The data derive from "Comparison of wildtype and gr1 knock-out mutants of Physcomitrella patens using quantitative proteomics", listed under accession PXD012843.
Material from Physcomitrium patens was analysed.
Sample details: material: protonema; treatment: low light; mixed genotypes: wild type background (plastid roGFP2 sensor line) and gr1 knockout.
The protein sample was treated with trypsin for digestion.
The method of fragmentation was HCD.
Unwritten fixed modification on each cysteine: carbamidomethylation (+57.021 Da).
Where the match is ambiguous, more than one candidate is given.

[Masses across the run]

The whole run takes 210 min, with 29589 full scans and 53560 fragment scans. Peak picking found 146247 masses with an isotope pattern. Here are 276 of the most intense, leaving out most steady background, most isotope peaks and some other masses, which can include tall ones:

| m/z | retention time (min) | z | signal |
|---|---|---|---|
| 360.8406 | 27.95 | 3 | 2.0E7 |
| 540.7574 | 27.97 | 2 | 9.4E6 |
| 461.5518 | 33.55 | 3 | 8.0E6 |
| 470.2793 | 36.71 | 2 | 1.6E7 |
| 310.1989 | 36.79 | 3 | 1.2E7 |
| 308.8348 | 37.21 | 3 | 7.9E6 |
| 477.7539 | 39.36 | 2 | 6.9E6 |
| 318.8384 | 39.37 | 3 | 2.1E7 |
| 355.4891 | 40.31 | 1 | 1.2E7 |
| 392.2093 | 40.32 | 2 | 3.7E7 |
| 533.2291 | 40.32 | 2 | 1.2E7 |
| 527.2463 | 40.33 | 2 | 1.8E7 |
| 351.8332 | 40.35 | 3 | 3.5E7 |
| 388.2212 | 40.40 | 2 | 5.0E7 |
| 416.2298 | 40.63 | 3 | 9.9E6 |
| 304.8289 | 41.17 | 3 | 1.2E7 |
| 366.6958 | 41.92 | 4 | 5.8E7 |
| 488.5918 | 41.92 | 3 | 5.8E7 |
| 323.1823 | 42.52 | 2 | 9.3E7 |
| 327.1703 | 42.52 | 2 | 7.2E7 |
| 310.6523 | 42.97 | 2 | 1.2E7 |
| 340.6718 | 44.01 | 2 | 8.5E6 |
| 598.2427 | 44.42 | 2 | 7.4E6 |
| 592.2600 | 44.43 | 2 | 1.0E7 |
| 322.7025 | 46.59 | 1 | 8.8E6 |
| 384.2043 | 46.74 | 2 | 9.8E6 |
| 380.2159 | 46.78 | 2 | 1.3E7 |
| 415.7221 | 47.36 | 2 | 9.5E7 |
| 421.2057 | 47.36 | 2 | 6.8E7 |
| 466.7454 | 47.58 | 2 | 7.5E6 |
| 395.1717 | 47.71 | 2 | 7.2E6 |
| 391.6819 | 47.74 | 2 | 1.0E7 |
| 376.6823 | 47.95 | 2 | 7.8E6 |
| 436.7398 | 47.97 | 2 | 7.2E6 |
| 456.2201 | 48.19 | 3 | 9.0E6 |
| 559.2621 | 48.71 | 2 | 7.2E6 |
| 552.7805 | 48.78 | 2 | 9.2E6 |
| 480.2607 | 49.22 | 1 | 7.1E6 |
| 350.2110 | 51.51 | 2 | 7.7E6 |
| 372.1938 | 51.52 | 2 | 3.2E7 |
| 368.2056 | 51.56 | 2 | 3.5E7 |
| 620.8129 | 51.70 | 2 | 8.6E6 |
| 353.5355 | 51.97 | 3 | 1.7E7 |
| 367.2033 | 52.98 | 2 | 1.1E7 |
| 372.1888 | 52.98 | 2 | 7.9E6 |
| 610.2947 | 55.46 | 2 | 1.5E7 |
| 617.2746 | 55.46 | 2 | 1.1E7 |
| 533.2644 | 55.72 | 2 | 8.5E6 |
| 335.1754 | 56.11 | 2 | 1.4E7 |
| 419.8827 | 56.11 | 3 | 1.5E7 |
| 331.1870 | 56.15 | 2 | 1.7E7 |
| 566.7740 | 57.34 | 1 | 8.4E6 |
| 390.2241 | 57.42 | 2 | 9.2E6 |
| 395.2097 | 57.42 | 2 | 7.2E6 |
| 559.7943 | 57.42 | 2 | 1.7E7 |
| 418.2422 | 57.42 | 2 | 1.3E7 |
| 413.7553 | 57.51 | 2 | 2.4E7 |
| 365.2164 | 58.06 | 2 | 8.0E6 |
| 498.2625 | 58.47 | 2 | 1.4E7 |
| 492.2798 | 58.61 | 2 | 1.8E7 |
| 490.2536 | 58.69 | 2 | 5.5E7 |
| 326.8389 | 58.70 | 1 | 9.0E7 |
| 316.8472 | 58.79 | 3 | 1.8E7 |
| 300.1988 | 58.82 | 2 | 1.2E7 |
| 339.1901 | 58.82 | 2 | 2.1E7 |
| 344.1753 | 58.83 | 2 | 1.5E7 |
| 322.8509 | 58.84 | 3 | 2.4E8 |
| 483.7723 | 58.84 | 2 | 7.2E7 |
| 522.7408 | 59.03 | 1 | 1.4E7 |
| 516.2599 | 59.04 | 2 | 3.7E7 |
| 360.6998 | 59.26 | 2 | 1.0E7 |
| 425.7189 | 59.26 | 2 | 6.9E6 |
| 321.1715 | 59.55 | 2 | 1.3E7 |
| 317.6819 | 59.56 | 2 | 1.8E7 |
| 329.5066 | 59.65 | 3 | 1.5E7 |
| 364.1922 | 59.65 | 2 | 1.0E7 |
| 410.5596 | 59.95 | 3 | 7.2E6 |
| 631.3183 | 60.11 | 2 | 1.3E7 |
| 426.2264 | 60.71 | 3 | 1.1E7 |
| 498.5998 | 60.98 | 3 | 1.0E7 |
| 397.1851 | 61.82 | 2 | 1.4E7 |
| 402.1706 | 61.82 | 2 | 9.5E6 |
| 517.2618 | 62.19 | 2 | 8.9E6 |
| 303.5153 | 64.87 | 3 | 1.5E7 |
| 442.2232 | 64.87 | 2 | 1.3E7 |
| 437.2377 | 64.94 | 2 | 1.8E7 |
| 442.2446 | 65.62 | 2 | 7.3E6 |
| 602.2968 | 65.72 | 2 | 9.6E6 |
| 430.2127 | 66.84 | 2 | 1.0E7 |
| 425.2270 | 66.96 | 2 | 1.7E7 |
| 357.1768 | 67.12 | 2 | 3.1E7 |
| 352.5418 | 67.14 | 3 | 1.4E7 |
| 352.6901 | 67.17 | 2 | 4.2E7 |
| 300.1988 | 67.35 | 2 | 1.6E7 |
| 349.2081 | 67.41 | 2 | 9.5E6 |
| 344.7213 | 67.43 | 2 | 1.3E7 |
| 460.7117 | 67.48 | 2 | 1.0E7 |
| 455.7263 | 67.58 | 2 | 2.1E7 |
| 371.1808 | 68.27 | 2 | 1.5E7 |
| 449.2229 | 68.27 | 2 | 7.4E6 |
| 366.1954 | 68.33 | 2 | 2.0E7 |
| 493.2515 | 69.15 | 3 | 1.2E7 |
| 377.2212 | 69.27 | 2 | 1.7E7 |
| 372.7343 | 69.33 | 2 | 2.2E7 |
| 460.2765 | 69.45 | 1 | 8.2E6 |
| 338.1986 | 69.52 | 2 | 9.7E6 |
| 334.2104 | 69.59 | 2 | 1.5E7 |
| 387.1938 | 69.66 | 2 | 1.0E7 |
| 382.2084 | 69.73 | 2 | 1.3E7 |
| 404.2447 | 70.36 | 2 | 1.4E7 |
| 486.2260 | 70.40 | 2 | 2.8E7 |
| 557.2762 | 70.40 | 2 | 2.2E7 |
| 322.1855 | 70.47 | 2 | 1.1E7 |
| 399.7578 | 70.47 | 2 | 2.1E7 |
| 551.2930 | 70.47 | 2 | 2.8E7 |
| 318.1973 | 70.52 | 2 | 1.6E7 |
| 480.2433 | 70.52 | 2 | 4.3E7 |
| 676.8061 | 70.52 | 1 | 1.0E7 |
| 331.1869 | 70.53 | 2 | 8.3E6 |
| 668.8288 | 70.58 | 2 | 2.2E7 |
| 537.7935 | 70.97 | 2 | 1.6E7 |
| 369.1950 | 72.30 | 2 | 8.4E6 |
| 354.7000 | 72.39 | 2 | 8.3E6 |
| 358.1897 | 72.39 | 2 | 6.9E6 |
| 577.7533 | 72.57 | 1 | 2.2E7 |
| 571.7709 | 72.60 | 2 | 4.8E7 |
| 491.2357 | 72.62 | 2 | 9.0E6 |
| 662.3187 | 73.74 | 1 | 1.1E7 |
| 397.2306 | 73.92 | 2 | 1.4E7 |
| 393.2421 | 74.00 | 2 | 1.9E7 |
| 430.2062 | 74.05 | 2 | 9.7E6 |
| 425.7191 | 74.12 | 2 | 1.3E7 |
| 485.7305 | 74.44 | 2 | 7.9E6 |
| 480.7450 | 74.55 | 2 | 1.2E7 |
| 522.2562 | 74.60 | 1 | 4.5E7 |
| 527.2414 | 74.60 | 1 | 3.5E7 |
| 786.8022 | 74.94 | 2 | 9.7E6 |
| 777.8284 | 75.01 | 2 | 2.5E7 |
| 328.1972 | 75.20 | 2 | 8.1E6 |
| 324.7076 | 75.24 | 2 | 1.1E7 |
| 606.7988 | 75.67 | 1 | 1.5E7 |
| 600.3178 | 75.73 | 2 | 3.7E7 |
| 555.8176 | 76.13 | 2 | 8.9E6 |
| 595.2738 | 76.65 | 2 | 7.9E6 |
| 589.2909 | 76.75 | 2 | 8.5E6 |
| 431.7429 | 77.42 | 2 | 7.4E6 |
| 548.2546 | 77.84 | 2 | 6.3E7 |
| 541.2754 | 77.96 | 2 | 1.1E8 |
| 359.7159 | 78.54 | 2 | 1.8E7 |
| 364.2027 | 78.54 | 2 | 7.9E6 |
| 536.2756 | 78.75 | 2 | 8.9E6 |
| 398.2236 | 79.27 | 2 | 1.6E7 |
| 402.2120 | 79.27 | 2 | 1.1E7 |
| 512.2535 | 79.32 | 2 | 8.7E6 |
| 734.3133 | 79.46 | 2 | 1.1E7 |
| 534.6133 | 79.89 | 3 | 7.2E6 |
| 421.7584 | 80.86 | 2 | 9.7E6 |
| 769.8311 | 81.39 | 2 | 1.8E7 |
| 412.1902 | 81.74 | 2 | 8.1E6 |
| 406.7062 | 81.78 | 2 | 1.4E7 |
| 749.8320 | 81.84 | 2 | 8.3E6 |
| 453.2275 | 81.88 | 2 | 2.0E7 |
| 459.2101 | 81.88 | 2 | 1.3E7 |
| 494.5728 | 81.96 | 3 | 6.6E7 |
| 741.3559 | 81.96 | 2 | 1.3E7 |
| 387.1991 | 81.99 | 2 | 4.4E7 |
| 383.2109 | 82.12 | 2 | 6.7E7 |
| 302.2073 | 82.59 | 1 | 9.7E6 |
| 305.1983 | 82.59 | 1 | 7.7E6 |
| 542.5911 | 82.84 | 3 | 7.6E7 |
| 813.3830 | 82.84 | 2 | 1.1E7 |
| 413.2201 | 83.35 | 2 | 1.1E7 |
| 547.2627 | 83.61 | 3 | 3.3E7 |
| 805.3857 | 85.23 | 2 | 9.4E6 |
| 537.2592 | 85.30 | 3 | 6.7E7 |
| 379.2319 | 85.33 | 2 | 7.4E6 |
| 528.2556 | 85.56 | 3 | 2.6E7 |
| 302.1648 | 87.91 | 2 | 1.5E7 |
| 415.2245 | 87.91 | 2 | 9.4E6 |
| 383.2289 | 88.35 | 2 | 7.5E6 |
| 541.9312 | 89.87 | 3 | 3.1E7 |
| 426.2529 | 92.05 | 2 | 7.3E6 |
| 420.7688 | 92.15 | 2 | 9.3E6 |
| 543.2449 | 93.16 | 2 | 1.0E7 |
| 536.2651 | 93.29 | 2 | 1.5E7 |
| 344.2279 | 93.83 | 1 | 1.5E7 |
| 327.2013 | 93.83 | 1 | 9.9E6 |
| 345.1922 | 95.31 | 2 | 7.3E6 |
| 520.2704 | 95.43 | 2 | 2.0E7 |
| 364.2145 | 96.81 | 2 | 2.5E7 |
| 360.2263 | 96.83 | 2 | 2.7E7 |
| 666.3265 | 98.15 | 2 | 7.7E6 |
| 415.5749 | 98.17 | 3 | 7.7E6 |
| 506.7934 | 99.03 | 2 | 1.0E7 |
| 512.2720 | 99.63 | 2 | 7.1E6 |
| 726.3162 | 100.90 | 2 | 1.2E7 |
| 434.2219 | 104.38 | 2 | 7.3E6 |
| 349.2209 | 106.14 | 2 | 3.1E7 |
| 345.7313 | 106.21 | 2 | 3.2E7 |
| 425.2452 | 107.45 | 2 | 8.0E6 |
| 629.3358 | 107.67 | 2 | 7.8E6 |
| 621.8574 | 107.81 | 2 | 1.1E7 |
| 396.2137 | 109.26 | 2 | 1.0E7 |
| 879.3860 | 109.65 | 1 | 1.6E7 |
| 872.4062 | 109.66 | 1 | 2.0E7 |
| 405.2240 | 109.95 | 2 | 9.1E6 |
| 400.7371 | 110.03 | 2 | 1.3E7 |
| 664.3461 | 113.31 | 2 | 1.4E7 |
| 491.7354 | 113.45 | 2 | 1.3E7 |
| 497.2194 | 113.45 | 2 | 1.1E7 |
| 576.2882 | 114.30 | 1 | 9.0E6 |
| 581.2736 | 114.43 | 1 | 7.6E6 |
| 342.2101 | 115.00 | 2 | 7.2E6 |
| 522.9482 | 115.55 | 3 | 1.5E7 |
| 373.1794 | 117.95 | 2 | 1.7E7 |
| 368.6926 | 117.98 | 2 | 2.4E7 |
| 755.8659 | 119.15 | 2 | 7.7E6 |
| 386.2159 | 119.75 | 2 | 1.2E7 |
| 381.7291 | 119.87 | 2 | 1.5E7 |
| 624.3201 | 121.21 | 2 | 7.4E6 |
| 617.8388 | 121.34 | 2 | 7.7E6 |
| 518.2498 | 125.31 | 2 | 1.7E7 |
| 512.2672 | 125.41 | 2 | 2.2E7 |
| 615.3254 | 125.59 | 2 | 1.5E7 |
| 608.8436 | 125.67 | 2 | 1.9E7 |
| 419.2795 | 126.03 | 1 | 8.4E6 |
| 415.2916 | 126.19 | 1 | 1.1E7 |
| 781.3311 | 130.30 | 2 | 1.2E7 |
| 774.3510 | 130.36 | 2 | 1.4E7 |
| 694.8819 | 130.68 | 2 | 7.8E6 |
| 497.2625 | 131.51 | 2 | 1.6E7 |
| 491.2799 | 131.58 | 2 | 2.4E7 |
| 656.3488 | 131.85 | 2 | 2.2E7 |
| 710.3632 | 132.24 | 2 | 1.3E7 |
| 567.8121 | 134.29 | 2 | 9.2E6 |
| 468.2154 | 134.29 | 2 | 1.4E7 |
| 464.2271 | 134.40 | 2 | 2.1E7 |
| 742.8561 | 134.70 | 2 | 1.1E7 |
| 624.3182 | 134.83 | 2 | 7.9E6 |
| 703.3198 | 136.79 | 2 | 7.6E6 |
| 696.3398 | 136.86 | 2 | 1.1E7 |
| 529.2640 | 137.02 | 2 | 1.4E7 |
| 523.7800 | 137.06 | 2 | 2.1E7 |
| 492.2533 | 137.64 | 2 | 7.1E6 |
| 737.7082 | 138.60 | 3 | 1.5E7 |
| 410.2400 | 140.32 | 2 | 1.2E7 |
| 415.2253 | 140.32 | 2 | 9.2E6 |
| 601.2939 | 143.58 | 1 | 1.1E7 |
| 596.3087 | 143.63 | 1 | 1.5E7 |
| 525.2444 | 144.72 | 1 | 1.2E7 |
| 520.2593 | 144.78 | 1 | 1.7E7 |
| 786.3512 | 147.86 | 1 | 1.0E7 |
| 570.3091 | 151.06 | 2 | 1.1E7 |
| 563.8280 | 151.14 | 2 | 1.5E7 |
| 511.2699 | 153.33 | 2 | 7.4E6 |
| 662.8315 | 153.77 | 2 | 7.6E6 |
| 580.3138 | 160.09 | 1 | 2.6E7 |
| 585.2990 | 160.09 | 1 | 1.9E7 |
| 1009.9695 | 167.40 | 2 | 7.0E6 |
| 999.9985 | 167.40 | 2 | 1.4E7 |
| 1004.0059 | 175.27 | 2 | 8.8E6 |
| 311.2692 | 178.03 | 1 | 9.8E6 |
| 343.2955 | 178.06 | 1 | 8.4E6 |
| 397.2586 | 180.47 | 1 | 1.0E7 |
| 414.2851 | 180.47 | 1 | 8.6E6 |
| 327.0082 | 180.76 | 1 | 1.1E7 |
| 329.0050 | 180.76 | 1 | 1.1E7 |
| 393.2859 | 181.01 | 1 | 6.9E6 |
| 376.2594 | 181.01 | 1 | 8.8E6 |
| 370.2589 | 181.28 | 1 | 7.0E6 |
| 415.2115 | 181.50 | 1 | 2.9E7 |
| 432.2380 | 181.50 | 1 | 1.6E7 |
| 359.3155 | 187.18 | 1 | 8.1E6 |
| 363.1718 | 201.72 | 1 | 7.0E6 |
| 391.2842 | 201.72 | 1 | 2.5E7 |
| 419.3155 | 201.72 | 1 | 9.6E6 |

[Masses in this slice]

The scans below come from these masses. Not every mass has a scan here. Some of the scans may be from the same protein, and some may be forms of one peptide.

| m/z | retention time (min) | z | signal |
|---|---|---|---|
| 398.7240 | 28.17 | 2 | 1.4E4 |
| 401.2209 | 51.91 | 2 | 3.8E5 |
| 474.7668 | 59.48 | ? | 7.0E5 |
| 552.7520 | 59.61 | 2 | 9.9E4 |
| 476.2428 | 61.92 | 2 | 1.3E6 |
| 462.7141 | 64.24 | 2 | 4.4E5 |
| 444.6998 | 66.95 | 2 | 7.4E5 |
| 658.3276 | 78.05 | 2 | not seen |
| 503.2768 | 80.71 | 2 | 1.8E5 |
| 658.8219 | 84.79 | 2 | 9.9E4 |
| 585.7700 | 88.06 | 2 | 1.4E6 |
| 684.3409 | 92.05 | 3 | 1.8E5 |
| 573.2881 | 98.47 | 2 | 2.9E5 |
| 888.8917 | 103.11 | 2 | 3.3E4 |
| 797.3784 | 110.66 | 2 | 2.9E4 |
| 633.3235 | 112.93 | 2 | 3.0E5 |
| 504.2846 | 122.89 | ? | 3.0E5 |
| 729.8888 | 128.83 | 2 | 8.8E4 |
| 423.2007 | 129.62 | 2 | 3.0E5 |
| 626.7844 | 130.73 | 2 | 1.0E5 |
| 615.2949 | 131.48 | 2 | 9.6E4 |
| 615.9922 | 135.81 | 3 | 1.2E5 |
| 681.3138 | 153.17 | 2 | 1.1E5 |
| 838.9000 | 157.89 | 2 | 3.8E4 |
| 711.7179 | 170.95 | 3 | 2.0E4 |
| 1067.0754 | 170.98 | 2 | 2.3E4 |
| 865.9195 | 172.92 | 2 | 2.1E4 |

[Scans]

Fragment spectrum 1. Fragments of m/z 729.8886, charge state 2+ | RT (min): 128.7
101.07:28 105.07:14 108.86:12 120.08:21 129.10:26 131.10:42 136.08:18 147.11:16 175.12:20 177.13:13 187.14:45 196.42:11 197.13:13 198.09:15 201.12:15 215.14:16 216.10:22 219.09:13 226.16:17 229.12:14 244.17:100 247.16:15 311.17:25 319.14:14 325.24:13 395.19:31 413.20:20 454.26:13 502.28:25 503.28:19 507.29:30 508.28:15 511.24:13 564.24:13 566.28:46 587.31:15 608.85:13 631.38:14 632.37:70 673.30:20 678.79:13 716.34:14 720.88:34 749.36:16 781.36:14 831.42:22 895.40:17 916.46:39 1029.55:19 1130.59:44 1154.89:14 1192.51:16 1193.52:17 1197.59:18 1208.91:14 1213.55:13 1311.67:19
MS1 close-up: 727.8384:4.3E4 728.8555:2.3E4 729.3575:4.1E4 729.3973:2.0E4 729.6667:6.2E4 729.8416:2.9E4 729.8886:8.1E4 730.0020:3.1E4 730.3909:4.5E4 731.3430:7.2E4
Fragment ions: {"y2": 244.17, "y10": 1130.59, "y8": 916.46, "precursor-H2O++": 720.88, "a1": 101.07, "y1-H2O": 129.10, "b3-H2O": 311.17, "b2": 216.10, "b4-NH3": 413.20, "y9": 1029.55, "b11-H2O": 1197.59, "y2-H2O": 226.16, "y1": 147.11, "b2-H2O": 198.09, "y5": 587.31, "y6": 716.34}
Proposed sequence: QSITLTVEEVDPK
Chance of being right: 99%
Source protein: Glucose-6-phosphate isomerase (LOC112278436, A0A2K1IAL8)

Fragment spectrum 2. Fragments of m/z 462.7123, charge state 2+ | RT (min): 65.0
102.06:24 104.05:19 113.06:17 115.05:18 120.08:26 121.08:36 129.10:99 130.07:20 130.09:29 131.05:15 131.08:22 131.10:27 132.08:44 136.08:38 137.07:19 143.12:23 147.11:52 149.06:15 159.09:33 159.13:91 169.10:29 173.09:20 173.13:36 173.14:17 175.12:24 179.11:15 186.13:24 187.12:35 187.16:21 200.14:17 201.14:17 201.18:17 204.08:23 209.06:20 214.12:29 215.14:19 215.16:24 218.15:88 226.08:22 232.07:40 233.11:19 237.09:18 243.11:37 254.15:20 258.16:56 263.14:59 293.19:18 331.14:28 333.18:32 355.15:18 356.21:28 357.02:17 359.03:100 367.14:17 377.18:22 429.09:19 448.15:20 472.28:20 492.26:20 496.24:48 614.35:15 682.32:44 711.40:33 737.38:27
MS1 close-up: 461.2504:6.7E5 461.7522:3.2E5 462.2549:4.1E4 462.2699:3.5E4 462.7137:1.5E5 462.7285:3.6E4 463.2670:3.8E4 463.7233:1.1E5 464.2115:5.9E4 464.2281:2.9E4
Fragment ions: {"y1-H2O": 129.10, "y2": 218.15, "y1": 147.11, "y4": 496.24, "y5": 682.32, "imm(Y)": 136.08, "b2": 243.11, "imm(W)": 159.09, "y3": 333.18, "y1-NH3": 130.09, "b2-NH3": 226.08, "y2-H2O": 200.14}
Proposed sequence: NQWYDAK
Chance of being right: 99%
Source protein: DUF3598 domain-containing protein (LOC112284125, A0A7I4E2S8)

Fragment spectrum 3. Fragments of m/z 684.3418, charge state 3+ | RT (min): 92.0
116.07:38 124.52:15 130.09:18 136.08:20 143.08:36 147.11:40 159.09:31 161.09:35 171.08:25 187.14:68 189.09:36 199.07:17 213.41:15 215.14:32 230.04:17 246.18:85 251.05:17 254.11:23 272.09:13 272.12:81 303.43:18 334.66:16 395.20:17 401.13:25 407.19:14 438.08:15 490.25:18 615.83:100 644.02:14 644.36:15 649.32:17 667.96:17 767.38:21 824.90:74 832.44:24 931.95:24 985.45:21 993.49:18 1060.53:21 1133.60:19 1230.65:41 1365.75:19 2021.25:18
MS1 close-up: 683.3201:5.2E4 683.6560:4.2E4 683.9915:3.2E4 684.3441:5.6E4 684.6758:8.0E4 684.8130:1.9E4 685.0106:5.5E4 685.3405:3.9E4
Fragment ions: {"y11++": 615.83, "y2": 246.18, "b3-H2O": 272.12, "y15++": 824.90, "internal-TL-CO": 187.14, "y11": 1230.65, "y1": 147.11, "b2": 189.09, "a2": 161.09, "internal-TL": 215.14, "b2-H2O": 171.08, "y7": 832.44, "y17++": 931.95, "y14++": 767.38, "y10": 1133.60, "y1-NH3": 130.09, "y4": 490.25}
Proposed sequence: STTLDSSEPTTVVKDEDVK
Chance of being right: 99%
Source protein: Uncharacterized protein (LOC112296090, A0A2K1IYQ9)

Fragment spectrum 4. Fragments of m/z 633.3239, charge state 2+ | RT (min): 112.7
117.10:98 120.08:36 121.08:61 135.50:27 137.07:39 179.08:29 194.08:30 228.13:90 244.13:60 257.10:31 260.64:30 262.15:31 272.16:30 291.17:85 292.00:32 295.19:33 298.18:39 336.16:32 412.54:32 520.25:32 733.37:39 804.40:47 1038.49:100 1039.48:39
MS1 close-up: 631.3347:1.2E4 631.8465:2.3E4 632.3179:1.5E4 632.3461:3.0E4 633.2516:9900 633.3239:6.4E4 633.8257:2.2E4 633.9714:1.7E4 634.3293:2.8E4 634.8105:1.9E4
Fragment ions: {"y10": 1038.49, "b2": 228.13, "y3": 291.17, "y8": 804.40, "y7": 733.37, "imm(F)": 120.08}
Proposed sequence: VQSFADDVISGK
Chance of being right: 90%
Source protein: Glucose-6-phosphate isomerase (LOC112278436, A0A2K1IAL8)

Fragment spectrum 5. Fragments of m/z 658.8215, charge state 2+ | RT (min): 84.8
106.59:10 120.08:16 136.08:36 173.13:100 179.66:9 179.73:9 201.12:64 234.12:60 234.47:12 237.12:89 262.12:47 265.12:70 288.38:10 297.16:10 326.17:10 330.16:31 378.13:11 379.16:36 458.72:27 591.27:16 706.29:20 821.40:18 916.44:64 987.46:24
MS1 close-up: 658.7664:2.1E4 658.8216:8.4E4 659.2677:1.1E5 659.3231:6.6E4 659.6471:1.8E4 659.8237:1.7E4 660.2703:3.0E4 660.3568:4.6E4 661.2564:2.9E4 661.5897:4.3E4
Fragment ions: {"a2": 173.13, "b2": 201.12, "y9": 916.44, "b3": 330.16, "y9++": 458.72, "y10": 987.46, "y7": 706.29, "y6": 591.27, "internal-PLN(+0.98)": 326.17}
Proposed sequence: SLEAPLN(+0.98)GNDASK
Chance of being right: 90%
Source protein: Uncharacterized protein (LOC112296090, A0A2K1IYQ9)

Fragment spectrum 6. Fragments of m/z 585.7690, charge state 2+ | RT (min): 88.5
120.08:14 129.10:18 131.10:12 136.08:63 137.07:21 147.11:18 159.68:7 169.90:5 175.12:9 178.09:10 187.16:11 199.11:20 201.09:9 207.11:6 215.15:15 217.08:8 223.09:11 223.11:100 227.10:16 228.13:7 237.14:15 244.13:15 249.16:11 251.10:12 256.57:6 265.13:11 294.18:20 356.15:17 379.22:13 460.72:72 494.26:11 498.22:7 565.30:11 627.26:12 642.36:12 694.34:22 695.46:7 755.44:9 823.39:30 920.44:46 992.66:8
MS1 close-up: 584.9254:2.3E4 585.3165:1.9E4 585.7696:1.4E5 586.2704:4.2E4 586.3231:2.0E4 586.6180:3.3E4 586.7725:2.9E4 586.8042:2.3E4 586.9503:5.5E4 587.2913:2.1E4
Fragment ions: {"a2": 223.11, "y8++": 460.72, "imm(Y)": 136.08, "y8": 920.44, "y7": 823.39, "y6": 694.34, "y2": 294.18, "internal-PE-CO": 199.11, "y1-H2O": 129.10, "y1": 147.11, "internal-PEE": 356.15, "internal-PE": 227.10, "imm(F)": 120.08, "internal-PEEAAE": 627.26, "b2": 251.10, "y5": 565.30, "y4": 494.26, "internal-EA": 201.09, "internal-PEEAA": 498.22}
Proposed sequence: SYPEEAAEFK
Chance of being right: 99%
Source protein: transketolase (LOC112282252, A0A2K1KHY8)

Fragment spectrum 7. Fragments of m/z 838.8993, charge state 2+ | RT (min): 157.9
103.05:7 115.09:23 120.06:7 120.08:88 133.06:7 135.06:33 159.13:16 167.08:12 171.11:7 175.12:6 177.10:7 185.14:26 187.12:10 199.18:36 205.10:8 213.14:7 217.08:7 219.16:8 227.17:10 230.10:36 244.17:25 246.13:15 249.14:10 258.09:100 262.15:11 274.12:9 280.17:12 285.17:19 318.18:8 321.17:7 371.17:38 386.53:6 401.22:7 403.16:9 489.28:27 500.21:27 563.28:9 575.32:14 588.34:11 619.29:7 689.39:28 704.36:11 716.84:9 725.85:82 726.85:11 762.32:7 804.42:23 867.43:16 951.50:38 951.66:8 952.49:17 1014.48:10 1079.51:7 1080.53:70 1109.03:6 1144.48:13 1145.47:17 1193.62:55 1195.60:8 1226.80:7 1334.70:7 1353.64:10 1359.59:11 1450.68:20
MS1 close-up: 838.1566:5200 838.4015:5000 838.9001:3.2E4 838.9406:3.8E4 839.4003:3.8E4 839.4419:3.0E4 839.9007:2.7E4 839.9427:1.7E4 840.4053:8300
Fragment ions: {"imm(F)": 120.08, "y2": 244.17, "y7": 867.43, "y5": 575.32, "y11": 1359.59, "y6": 704.36, "y8": 1014.48, "y9-H2O++": 563.28, "b3": 318.18, "b2": 171.11, "b4-H2O": 401.22}
Proposed sequence: IGFTDEFYEAM(+15.99)LPK
Chance of being right: 99%
Source protein: Glucose-6-phosphate isomerase (LOC112278436, A0A2K1IAL8)

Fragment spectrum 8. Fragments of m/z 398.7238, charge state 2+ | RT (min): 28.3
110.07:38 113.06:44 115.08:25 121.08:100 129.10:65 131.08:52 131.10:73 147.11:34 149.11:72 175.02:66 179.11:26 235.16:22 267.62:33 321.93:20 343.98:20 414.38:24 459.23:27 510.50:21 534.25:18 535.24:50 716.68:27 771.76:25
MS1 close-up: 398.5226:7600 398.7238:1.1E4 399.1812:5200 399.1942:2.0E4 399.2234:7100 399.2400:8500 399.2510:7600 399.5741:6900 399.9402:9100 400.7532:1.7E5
Fragment ions: no assignments
Proposed sequence: no peptide assigned

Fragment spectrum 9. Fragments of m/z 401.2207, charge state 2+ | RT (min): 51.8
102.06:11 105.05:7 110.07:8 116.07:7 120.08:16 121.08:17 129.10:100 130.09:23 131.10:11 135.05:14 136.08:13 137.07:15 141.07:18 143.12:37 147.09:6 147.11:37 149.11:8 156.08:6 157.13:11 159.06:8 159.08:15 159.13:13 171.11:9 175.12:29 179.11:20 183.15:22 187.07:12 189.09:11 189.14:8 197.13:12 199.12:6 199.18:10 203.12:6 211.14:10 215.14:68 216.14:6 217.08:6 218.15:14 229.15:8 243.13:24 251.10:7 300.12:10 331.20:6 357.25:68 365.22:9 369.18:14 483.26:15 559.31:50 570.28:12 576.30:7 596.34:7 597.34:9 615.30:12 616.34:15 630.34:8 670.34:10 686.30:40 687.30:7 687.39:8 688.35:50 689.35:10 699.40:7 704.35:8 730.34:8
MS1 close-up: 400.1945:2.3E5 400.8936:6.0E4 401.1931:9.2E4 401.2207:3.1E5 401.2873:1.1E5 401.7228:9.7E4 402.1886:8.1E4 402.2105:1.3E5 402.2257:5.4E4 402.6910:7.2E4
Fragment ions: {"y1-H2O": 129.10, "a2": 215.14, "y3": 357.25, "y6": 688.35, "y5": 559.31, "y1": 147.11, "b2": 243.13, "y1-NH3": 130.09, "imm(E)": 102.06, "y6-H2O": 670.34, "internal-SDP": 300.12}
Proposed sequence: LESDPIK
Chance of being right: 90%
Source protein: Glucose-6-phosphate isomerase (LOC112278436, A0A2K1IAL8)

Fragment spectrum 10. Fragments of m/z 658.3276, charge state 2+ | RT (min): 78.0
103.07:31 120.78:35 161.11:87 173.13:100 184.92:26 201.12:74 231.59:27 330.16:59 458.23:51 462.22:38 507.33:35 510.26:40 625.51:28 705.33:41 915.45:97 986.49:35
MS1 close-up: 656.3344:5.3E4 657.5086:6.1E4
Relative to scan 5, this peptide measures about 0.99 Da lighter. The peaks in common include that scan's b2 and b3. Moved by the same mass, divided by the ion's charge: that scan's y9 to 915.45, y9++ to 458.23, y10 to 986.49.
Fragment ions: {"a2": 173.13, "y9": 915.45, "b2": 201.12, "b3": 330.16, "y9++": 458.23, "y7": 705.33, "y10": 986.49}
Proposed sequence: SLEAPLNGNDASK
Chance of being right: 90%
Source protein: Uncharacterized protein (LOC112296090, A0A2K1IYQ9)

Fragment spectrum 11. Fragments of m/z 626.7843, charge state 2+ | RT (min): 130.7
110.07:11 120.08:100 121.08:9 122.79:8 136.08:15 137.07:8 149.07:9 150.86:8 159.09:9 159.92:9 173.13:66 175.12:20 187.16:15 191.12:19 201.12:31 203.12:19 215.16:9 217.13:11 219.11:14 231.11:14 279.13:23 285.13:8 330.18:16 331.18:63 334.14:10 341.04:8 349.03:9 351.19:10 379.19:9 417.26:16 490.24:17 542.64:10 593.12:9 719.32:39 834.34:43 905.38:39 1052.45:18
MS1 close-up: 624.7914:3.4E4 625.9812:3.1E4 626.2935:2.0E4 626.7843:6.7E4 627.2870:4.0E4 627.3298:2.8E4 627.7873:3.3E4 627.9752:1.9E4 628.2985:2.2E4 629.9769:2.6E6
Fragment ions: {"imm(F)": 120.08, "a2": 173.13, "y7": 834.34, "y8": 905.38, "y6": 719.32, "b2": 201.12, "y1": 175.12, "y9": 1052.45, "y3": 490.24, "b3-H2O": 330.18, "internal-FAD": 334.14, "imm(W)": 159.09}
Proposed sequence: SLFADGGDWER
Chance of being right: 99%
Source protein: 26S proteasome regulatory subunit RPN7 (LOC112287939, A9S997)

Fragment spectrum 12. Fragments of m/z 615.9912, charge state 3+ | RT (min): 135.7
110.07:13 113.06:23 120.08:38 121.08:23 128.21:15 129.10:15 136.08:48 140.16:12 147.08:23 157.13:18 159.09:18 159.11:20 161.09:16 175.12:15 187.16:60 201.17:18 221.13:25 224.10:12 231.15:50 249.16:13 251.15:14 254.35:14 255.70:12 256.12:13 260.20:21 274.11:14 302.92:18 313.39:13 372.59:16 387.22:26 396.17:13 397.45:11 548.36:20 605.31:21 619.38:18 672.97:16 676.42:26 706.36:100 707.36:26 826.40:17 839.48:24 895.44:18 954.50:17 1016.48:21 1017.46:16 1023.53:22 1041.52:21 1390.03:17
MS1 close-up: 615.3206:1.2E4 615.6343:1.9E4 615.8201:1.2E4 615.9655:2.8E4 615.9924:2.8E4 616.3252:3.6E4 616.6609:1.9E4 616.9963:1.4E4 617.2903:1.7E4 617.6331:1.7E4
Fragment ions: {"y6": 706.36, "imm(Y)": 136.08, "b7": 676.42, "b8": 839.48, "b10-H2O": 1023.53, "y2": 260.20, "b10": 1041.52, "y5": 605.31, "b5": 548.36, "a2": 157.13, "b6": 619.38, "b9": 954.50, "y1-H2O": 129.10, "imm(H)": 110.07}
Proposed sequence: ALLHLAGYDSVTTEDLK
Chance of being right: 99%
Source protein: transketolase (LOC112282252, A0A2K1KHY8)

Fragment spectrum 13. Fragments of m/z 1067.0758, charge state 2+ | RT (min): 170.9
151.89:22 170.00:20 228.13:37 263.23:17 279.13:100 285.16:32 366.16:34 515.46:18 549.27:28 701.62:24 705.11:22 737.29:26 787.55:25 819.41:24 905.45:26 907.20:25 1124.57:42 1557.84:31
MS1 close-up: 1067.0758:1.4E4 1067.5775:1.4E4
Fragment ions: {"y2": 279.13, "y11": 1124.57, "b2": 228.13, "y3": 366.16, "b3": 285.16, "b16": 1557.84, "internal-PGHGTV": 549.27}
Proposed sequence: NIGIGLDQVVPGHGTVPLSPY
Chance of being right: 90%
Source protein: 30S ribosomal protein 3, chloroplastic (LOC112293724, A0A2K1J6X4)

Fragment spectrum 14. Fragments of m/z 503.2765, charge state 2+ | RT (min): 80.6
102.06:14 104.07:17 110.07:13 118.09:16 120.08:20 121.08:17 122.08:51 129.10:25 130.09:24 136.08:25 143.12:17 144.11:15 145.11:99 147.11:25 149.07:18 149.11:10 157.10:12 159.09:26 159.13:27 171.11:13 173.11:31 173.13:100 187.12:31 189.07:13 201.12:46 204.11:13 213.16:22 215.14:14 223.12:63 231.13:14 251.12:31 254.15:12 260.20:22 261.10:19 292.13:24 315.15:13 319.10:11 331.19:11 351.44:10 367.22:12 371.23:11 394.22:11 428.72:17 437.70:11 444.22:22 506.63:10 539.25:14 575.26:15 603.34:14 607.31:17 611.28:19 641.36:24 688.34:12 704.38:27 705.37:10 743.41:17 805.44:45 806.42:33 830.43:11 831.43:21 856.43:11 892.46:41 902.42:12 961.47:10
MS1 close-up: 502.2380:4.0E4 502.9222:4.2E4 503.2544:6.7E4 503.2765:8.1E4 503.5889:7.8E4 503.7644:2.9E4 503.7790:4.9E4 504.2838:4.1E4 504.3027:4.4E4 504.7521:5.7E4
Fragment ions: {"a2": 173.13, "b2": 201.12, "y7": 805.44, "y8": 892.46, "y6": 704.38, "y1-H2O": 129.10, "y1": 147.11, "y1-NH3": 130.09, "y2": 260.20, "y5": 603.34, "imm(E)": 102.06, "y7-H2O++": 394.22, "y3-H2O": 371.23}
Proposed sequence: LSTTVDELK
Chance of being right: 99%
Source protein: 4-hydroxy-tetrahydrodipicolinate synthase (LOC112284082, A0A2K1KEC5)

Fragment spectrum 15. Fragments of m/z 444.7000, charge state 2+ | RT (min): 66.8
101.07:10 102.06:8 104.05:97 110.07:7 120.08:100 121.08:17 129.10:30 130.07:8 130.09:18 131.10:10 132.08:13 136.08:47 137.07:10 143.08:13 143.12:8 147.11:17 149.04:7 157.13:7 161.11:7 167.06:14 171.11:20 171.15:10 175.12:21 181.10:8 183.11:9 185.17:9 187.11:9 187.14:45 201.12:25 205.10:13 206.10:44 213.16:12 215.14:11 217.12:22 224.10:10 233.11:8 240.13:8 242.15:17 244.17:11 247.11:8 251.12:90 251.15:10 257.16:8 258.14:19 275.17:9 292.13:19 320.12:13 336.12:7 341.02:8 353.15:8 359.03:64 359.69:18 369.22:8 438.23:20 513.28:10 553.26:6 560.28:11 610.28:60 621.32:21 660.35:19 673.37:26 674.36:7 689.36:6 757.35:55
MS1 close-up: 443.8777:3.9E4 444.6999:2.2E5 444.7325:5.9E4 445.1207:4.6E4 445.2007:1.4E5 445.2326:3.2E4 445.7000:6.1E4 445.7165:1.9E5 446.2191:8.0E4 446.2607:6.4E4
Fragment ions: {"imm(F)": 120.08, "imm(M)": 104.05, "a2": 251.12, "y5": 610.28, "y6": 757.35, "imm(Y)": 136.08, "y1-H2O": 129.10, "y3": 438.23, "y2-NH3": 258.14, "internal-YQ": 292.13, "y1-NH3": 130.09, "y1": 147.11, "internal-FG": 205.10, "internal-FGD": 320.12, "imm(Q)": 101.07, "y2": 275.17, "y2-H2O": 257.16, "internal-GDY": 336.12, "y4": 553.26}
Proposed sequence: MFGDYQK
Chance of being right: 99%
Source protein: transketolase (LOC112282252, A0A2K1KHY8)

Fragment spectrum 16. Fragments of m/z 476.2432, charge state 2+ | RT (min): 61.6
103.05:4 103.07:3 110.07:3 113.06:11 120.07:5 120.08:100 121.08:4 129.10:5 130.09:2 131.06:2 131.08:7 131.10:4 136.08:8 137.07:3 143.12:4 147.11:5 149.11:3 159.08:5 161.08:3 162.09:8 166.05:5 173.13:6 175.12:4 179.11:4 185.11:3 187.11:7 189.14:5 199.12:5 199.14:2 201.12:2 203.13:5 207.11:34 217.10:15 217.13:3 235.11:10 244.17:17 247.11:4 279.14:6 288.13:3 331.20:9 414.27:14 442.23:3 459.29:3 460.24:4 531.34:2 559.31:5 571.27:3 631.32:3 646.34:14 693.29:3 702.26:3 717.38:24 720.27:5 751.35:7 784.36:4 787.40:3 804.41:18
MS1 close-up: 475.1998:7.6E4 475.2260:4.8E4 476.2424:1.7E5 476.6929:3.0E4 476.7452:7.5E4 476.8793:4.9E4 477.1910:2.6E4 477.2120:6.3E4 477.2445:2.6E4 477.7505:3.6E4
Fragment ions: {"imm(F)": 120.08, "a2": 207.11, "y7": 717.38, "y8": 804.41, "y2": 244.17, "b2-H2O": 217.10, "y6": 646.34, "b2": 235.11, "y3": 331.20, "internal-SA-CO": 131.08, "internal-SV": 187.11, "y1": 147.11, "y1-H2O": 129.10, "y5": 559.31, "internal-SA": 159.08, "y4": 460.24, "y4-H2O": 442.23, "b3-H2O": 288.13, "y1-NH3": 130.09}
Proposed sequence: FSASVESPK
Chance of being right: 99%
Source protein: Uncharacterized protein (LOC112294774, A9SDP8)

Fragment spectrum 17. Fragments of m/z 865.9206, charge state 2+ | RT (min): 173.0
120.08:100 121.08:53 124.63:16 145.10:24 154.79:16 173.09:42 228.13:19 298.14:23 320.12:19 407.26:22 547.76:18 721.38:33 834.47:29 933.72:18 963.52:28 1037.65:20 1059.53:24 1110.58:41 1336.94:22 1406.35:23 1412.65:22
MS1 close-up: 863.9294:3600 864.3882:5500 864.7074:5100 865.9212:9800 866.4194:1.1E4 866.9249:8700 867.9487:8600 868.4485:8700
Fragment ions: {"imm(F)": 120.08, "b2": 173.09, "y9": 1110.58, "y6": 721.38, "y7": 834.47, "y8": 963.52, "a2": 145.10, "y3": 407.26, "internal-FGD": 320.12}
Proposed sequence: TAFGDEFEIGEQIFK
Chance of being right: 90%
Source protein: Cytochrome P450 (LOC112279045, A9RQU3)

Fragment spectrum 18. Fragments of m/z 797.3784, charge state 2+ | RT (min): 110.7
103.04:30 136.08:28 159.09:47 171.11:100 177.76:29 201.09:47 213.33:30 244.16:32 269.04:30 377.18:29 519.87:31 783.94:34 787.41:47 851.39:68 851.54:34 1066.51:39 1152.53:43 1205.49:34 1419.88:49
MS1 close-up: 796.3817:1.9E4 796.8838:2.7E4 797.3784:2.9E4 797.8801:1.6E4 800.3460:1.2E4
Fragment ions: {"b2": 171.11, "y7": 851.39, "y10": 1152.53, "y2": 244.16}
Proposed sequence: VAAEASDVPSM(+15.99)FEPK
Chance of being right: 90%
Source protein: Glucose-6-phosphate isomerase (LOC112278436, A0A2K1IAL8)

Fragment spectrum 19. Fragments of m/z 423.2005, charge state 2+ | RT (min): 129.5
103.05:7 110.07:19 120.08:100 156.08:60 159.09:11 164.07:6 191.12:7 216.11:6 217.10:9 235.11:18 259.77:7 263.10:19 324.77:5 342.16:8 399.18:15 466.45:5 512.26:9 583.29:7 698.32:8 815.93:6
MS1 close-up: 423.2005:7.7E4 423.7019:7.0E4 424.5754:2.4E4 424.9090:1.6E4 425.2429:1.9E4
Fragment ions: {"imm(F)": 120.08, "y1": 156.08, "imm(H)": 110.07, "b2": 263.10, "a2": 235.11, "y3": 399.18, "imm(W)": 159.09, "y4": 512.26, "y6": 698.32, "y2": 342.16, "y5": 583.29}
Proposed sequence: FDALGWH
Chance of being right: 99%
Source protein: transketolase (LOC112282252, A0A2K1KHY8)

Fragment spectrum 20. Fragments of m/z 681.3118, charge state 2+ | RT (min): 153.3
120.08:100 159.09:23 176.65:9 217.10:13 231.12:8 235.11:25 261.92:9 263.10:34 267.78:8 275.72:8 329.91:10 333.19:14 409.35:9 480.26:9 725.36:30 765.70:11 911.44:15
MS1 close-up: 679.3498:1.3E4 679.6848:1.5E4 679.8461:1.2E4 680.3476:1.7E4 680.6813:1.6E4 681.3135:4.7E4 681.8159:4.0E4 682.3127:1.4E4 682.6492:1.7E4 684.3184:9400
Fragment ions: {"imm(F)": 120.08, "b2": 263.10, "y6": 725.36, "a2": 235.11, "imm(W)": 159.09, "y7": 911.44, "y2": 333.19, "y3": 480.26}
Proposed sequence: FDSTWSGTFWK
Chance of being right: 99%
Source protein: DUF3598 domain-containing protein (LOC112284125, A0A7I4E2S8)

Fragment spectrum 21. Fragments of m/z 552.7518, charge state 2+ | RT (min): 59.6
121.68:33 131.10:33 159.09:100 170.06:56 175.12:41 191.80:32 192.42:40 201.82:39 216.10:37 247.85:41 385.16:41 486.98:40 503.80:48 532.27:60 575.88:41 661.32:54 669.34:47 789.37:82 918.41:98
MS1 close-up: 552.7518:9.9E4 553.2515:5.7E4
Fragment ions: {"imm(W)": 159.09, "y7": 918.41, "y6": 789.37, "y4": 532.27, "y5": 661.32, "y1": 175.12}
Proposed sequence: WEQEVEER
Chance of being right: 99%
Source protein: Cytochrome P450 (LOC112279045, A9RQU3)

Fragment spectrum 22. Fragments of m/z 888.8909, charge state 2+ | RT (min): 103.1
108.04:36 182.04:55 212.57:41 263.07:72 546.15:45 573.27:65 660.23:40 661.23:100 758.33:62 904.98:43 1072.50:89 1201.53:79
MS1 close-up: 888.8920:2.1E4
Fragment ions: {"y11": 1072.50, "y12": 1201.53, "b2": 263.07, "y5": 573.27, "y7": 758.33}
Proposed sequence: DM(+15.99)AELEGGSIANPDEGR
Chance of being right: 90%
Source protein: Glucose-6-phosphate isomerase (LOC112278436, A0A2K1IAL8)

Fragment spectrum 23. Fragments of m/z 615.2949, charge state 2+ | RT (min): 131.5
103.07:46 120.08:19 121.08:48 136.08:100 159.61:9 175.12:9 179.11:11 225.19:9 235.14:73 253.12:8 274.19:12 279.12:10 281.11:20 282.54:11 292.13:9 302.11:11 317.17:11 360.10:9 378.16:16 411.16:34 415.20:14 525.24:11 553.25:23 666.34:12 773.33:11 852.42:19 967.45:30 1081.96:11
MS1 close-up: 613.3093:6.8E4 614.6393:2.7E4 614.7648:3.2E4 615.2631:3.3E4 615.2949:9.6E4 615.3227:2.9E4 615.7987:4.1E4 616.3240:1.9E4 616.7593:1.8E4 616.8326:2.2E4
Fragment ions: {"imm(Y)": 136.08, "a2": 235.14, "y7": 967.45, "y4": 553.25, "y6": 852.42, "b3": 378.16, "internal-DWL": 415.20, "y5": 666.34, "internal-DW": 302.11, "internal-YQ": 292.13}
Proposed sequence: YVDWLYQDK
Chance of being right: 99%
Source protein: Glucose-6-phosphate isomerase (LOC112278436, A0A2K1IAL8)

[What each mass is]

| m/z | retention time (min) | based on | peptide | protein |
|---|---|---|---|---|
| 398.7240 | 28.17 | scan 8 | unknown | - |
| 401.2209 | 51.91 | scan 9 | LESDPIK | Glucose-6-phosphate isomerase (A0A2K1IAL8) |
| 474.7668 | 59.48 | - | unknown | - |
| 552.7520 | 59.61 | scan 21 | WEQEVEER | Cytochrome P450 (A9RQU3) |
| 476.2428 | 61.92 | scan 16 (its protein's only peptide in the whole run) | FSASVESPK | Uncharacterized protein (A9SDP8) (rests on one peptide) |
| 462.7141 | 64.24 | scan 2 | NQWYDAK | DUF3598 domain-containing protein (A0A7I4E2S8) |
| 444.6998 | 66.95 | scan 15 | MFGDYQK | transketolase (A0A2K1KHY8) |
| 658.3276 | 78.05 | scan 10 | SLEAPLNGNDASK | Uncharacterized protein (A0A2K1IYQ9) |
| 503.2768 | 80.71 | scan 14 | LSTTVDELK | 4-hydroxy-tetrahydrodipicolinate synthase (A0A2K1KEC5) |
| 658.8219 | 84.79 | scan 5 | SLEAPLN(+0.98)GNDASK | Uncharacterized protein (A0A2K1IYQ9) |
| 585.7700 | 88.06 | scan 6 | SYPEEAAEFK | transketolase (A0A2K1KHY8) |
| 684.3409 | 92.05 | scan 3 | STTLDSSEPTTVVKDEDVK | Uncharacterized protein (A0A2K1IYQ9) |
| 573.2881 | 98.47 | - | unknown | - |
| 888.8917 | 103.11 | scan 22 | DM(+15.99)AELEGGSIANPDEGR | Glucose-6-phosphate isomerase (A0A2K1IAL8) |
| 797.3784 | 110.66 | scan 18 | VAAEASDVPSM(+15.99)FEPK | Glucose-6-phosphate isomerase (A0A2K1IAL8) |
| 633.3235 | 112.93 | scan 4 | VQSFADDVISGK | Glucose-6-phosphate isomerase (A0A2K1IAL8) |
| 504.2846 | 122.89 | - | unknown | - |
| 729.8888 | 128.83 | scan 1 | QSITLTVEEVDPK | Glucose-6-phosphate isomerase (A0A2K1IAL8) |
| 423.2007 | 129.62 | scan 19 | FDALGWH | transketolase (A0A2K1KHY8) |
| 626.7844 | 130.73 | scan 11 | SLFADGGDWER | 26S proteasome regulatory subunit RPN7 (A9S997) |
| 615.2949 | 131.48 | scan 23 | YVDWLYQDK | Glucose-6-phosphate isomerase (A0A2K1IAL8) |
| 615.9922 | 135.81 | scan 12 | ALLHLAGYDSVTTEDLK | transketolase (A0A2K1KHY8) |
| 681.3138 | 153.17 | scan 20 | FDSTWSGTFWK | DUF3598 domain-containing protein (A0A7I4E2S8) |
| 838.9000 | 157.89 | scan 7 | IGFTDEFYEAM(+15.99)LPK | Glucose-6-phosphate isomerase (A0A2K1IAL8) |
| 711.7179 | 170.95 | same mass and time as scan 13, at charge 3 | NIGIGLDQVVPGHGTVPLSPY | 30S ribosomal protein 3, chloroplastic (A0A2K1J6X4) |
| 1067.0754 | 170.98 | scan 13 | NIGIGLDQVVPGHGTVPLSPY | 30S ribosomal protein 3, chloroplastic (A0A2K1J6X4) |
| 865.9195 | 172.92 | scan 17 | TAFGDEFEIGEQIFK | Cytochrome P450 (A9RQU3) |

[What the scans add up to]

- Scans 1, 4, 7, 9, 18, 22 and 23: 7 peptides of Glucose-6-phosphate isomerase (LOC112278436, A0A2K1IAL8). These scans cover residues 84-105, 110-118, 129-142, 149-165, 194-205 and 512-524 of its 646 residues.
- Scans 2 and 20: 2 peptides of DUF3598 domain-containing protein (LOC112284125, A0A7I4E2S8). These scans cover residues 260-266 and 368-378 of its 491 residues.
- Scans 3, 5 and 10: 2 peptides of Uncharacterized protein (LOC112296090, A0A2K1IYQ9). These scans cover residues 56-68 and 83-101 of its 429 residues.
- Scans 6, 12, 15 and 19: 4 peptides of transketolase (LOC112282252, A0A2K1KHY8). These scans cover residues 158-174, 291-297, 405-414 and 476-482 of its 751 residues.
- Scans 17 and 21: 2 peptides of Cytochrome P450 (LOC112279045, A9RQU3). These scans cover residues 189-196 and 219-233 of its 530 residues.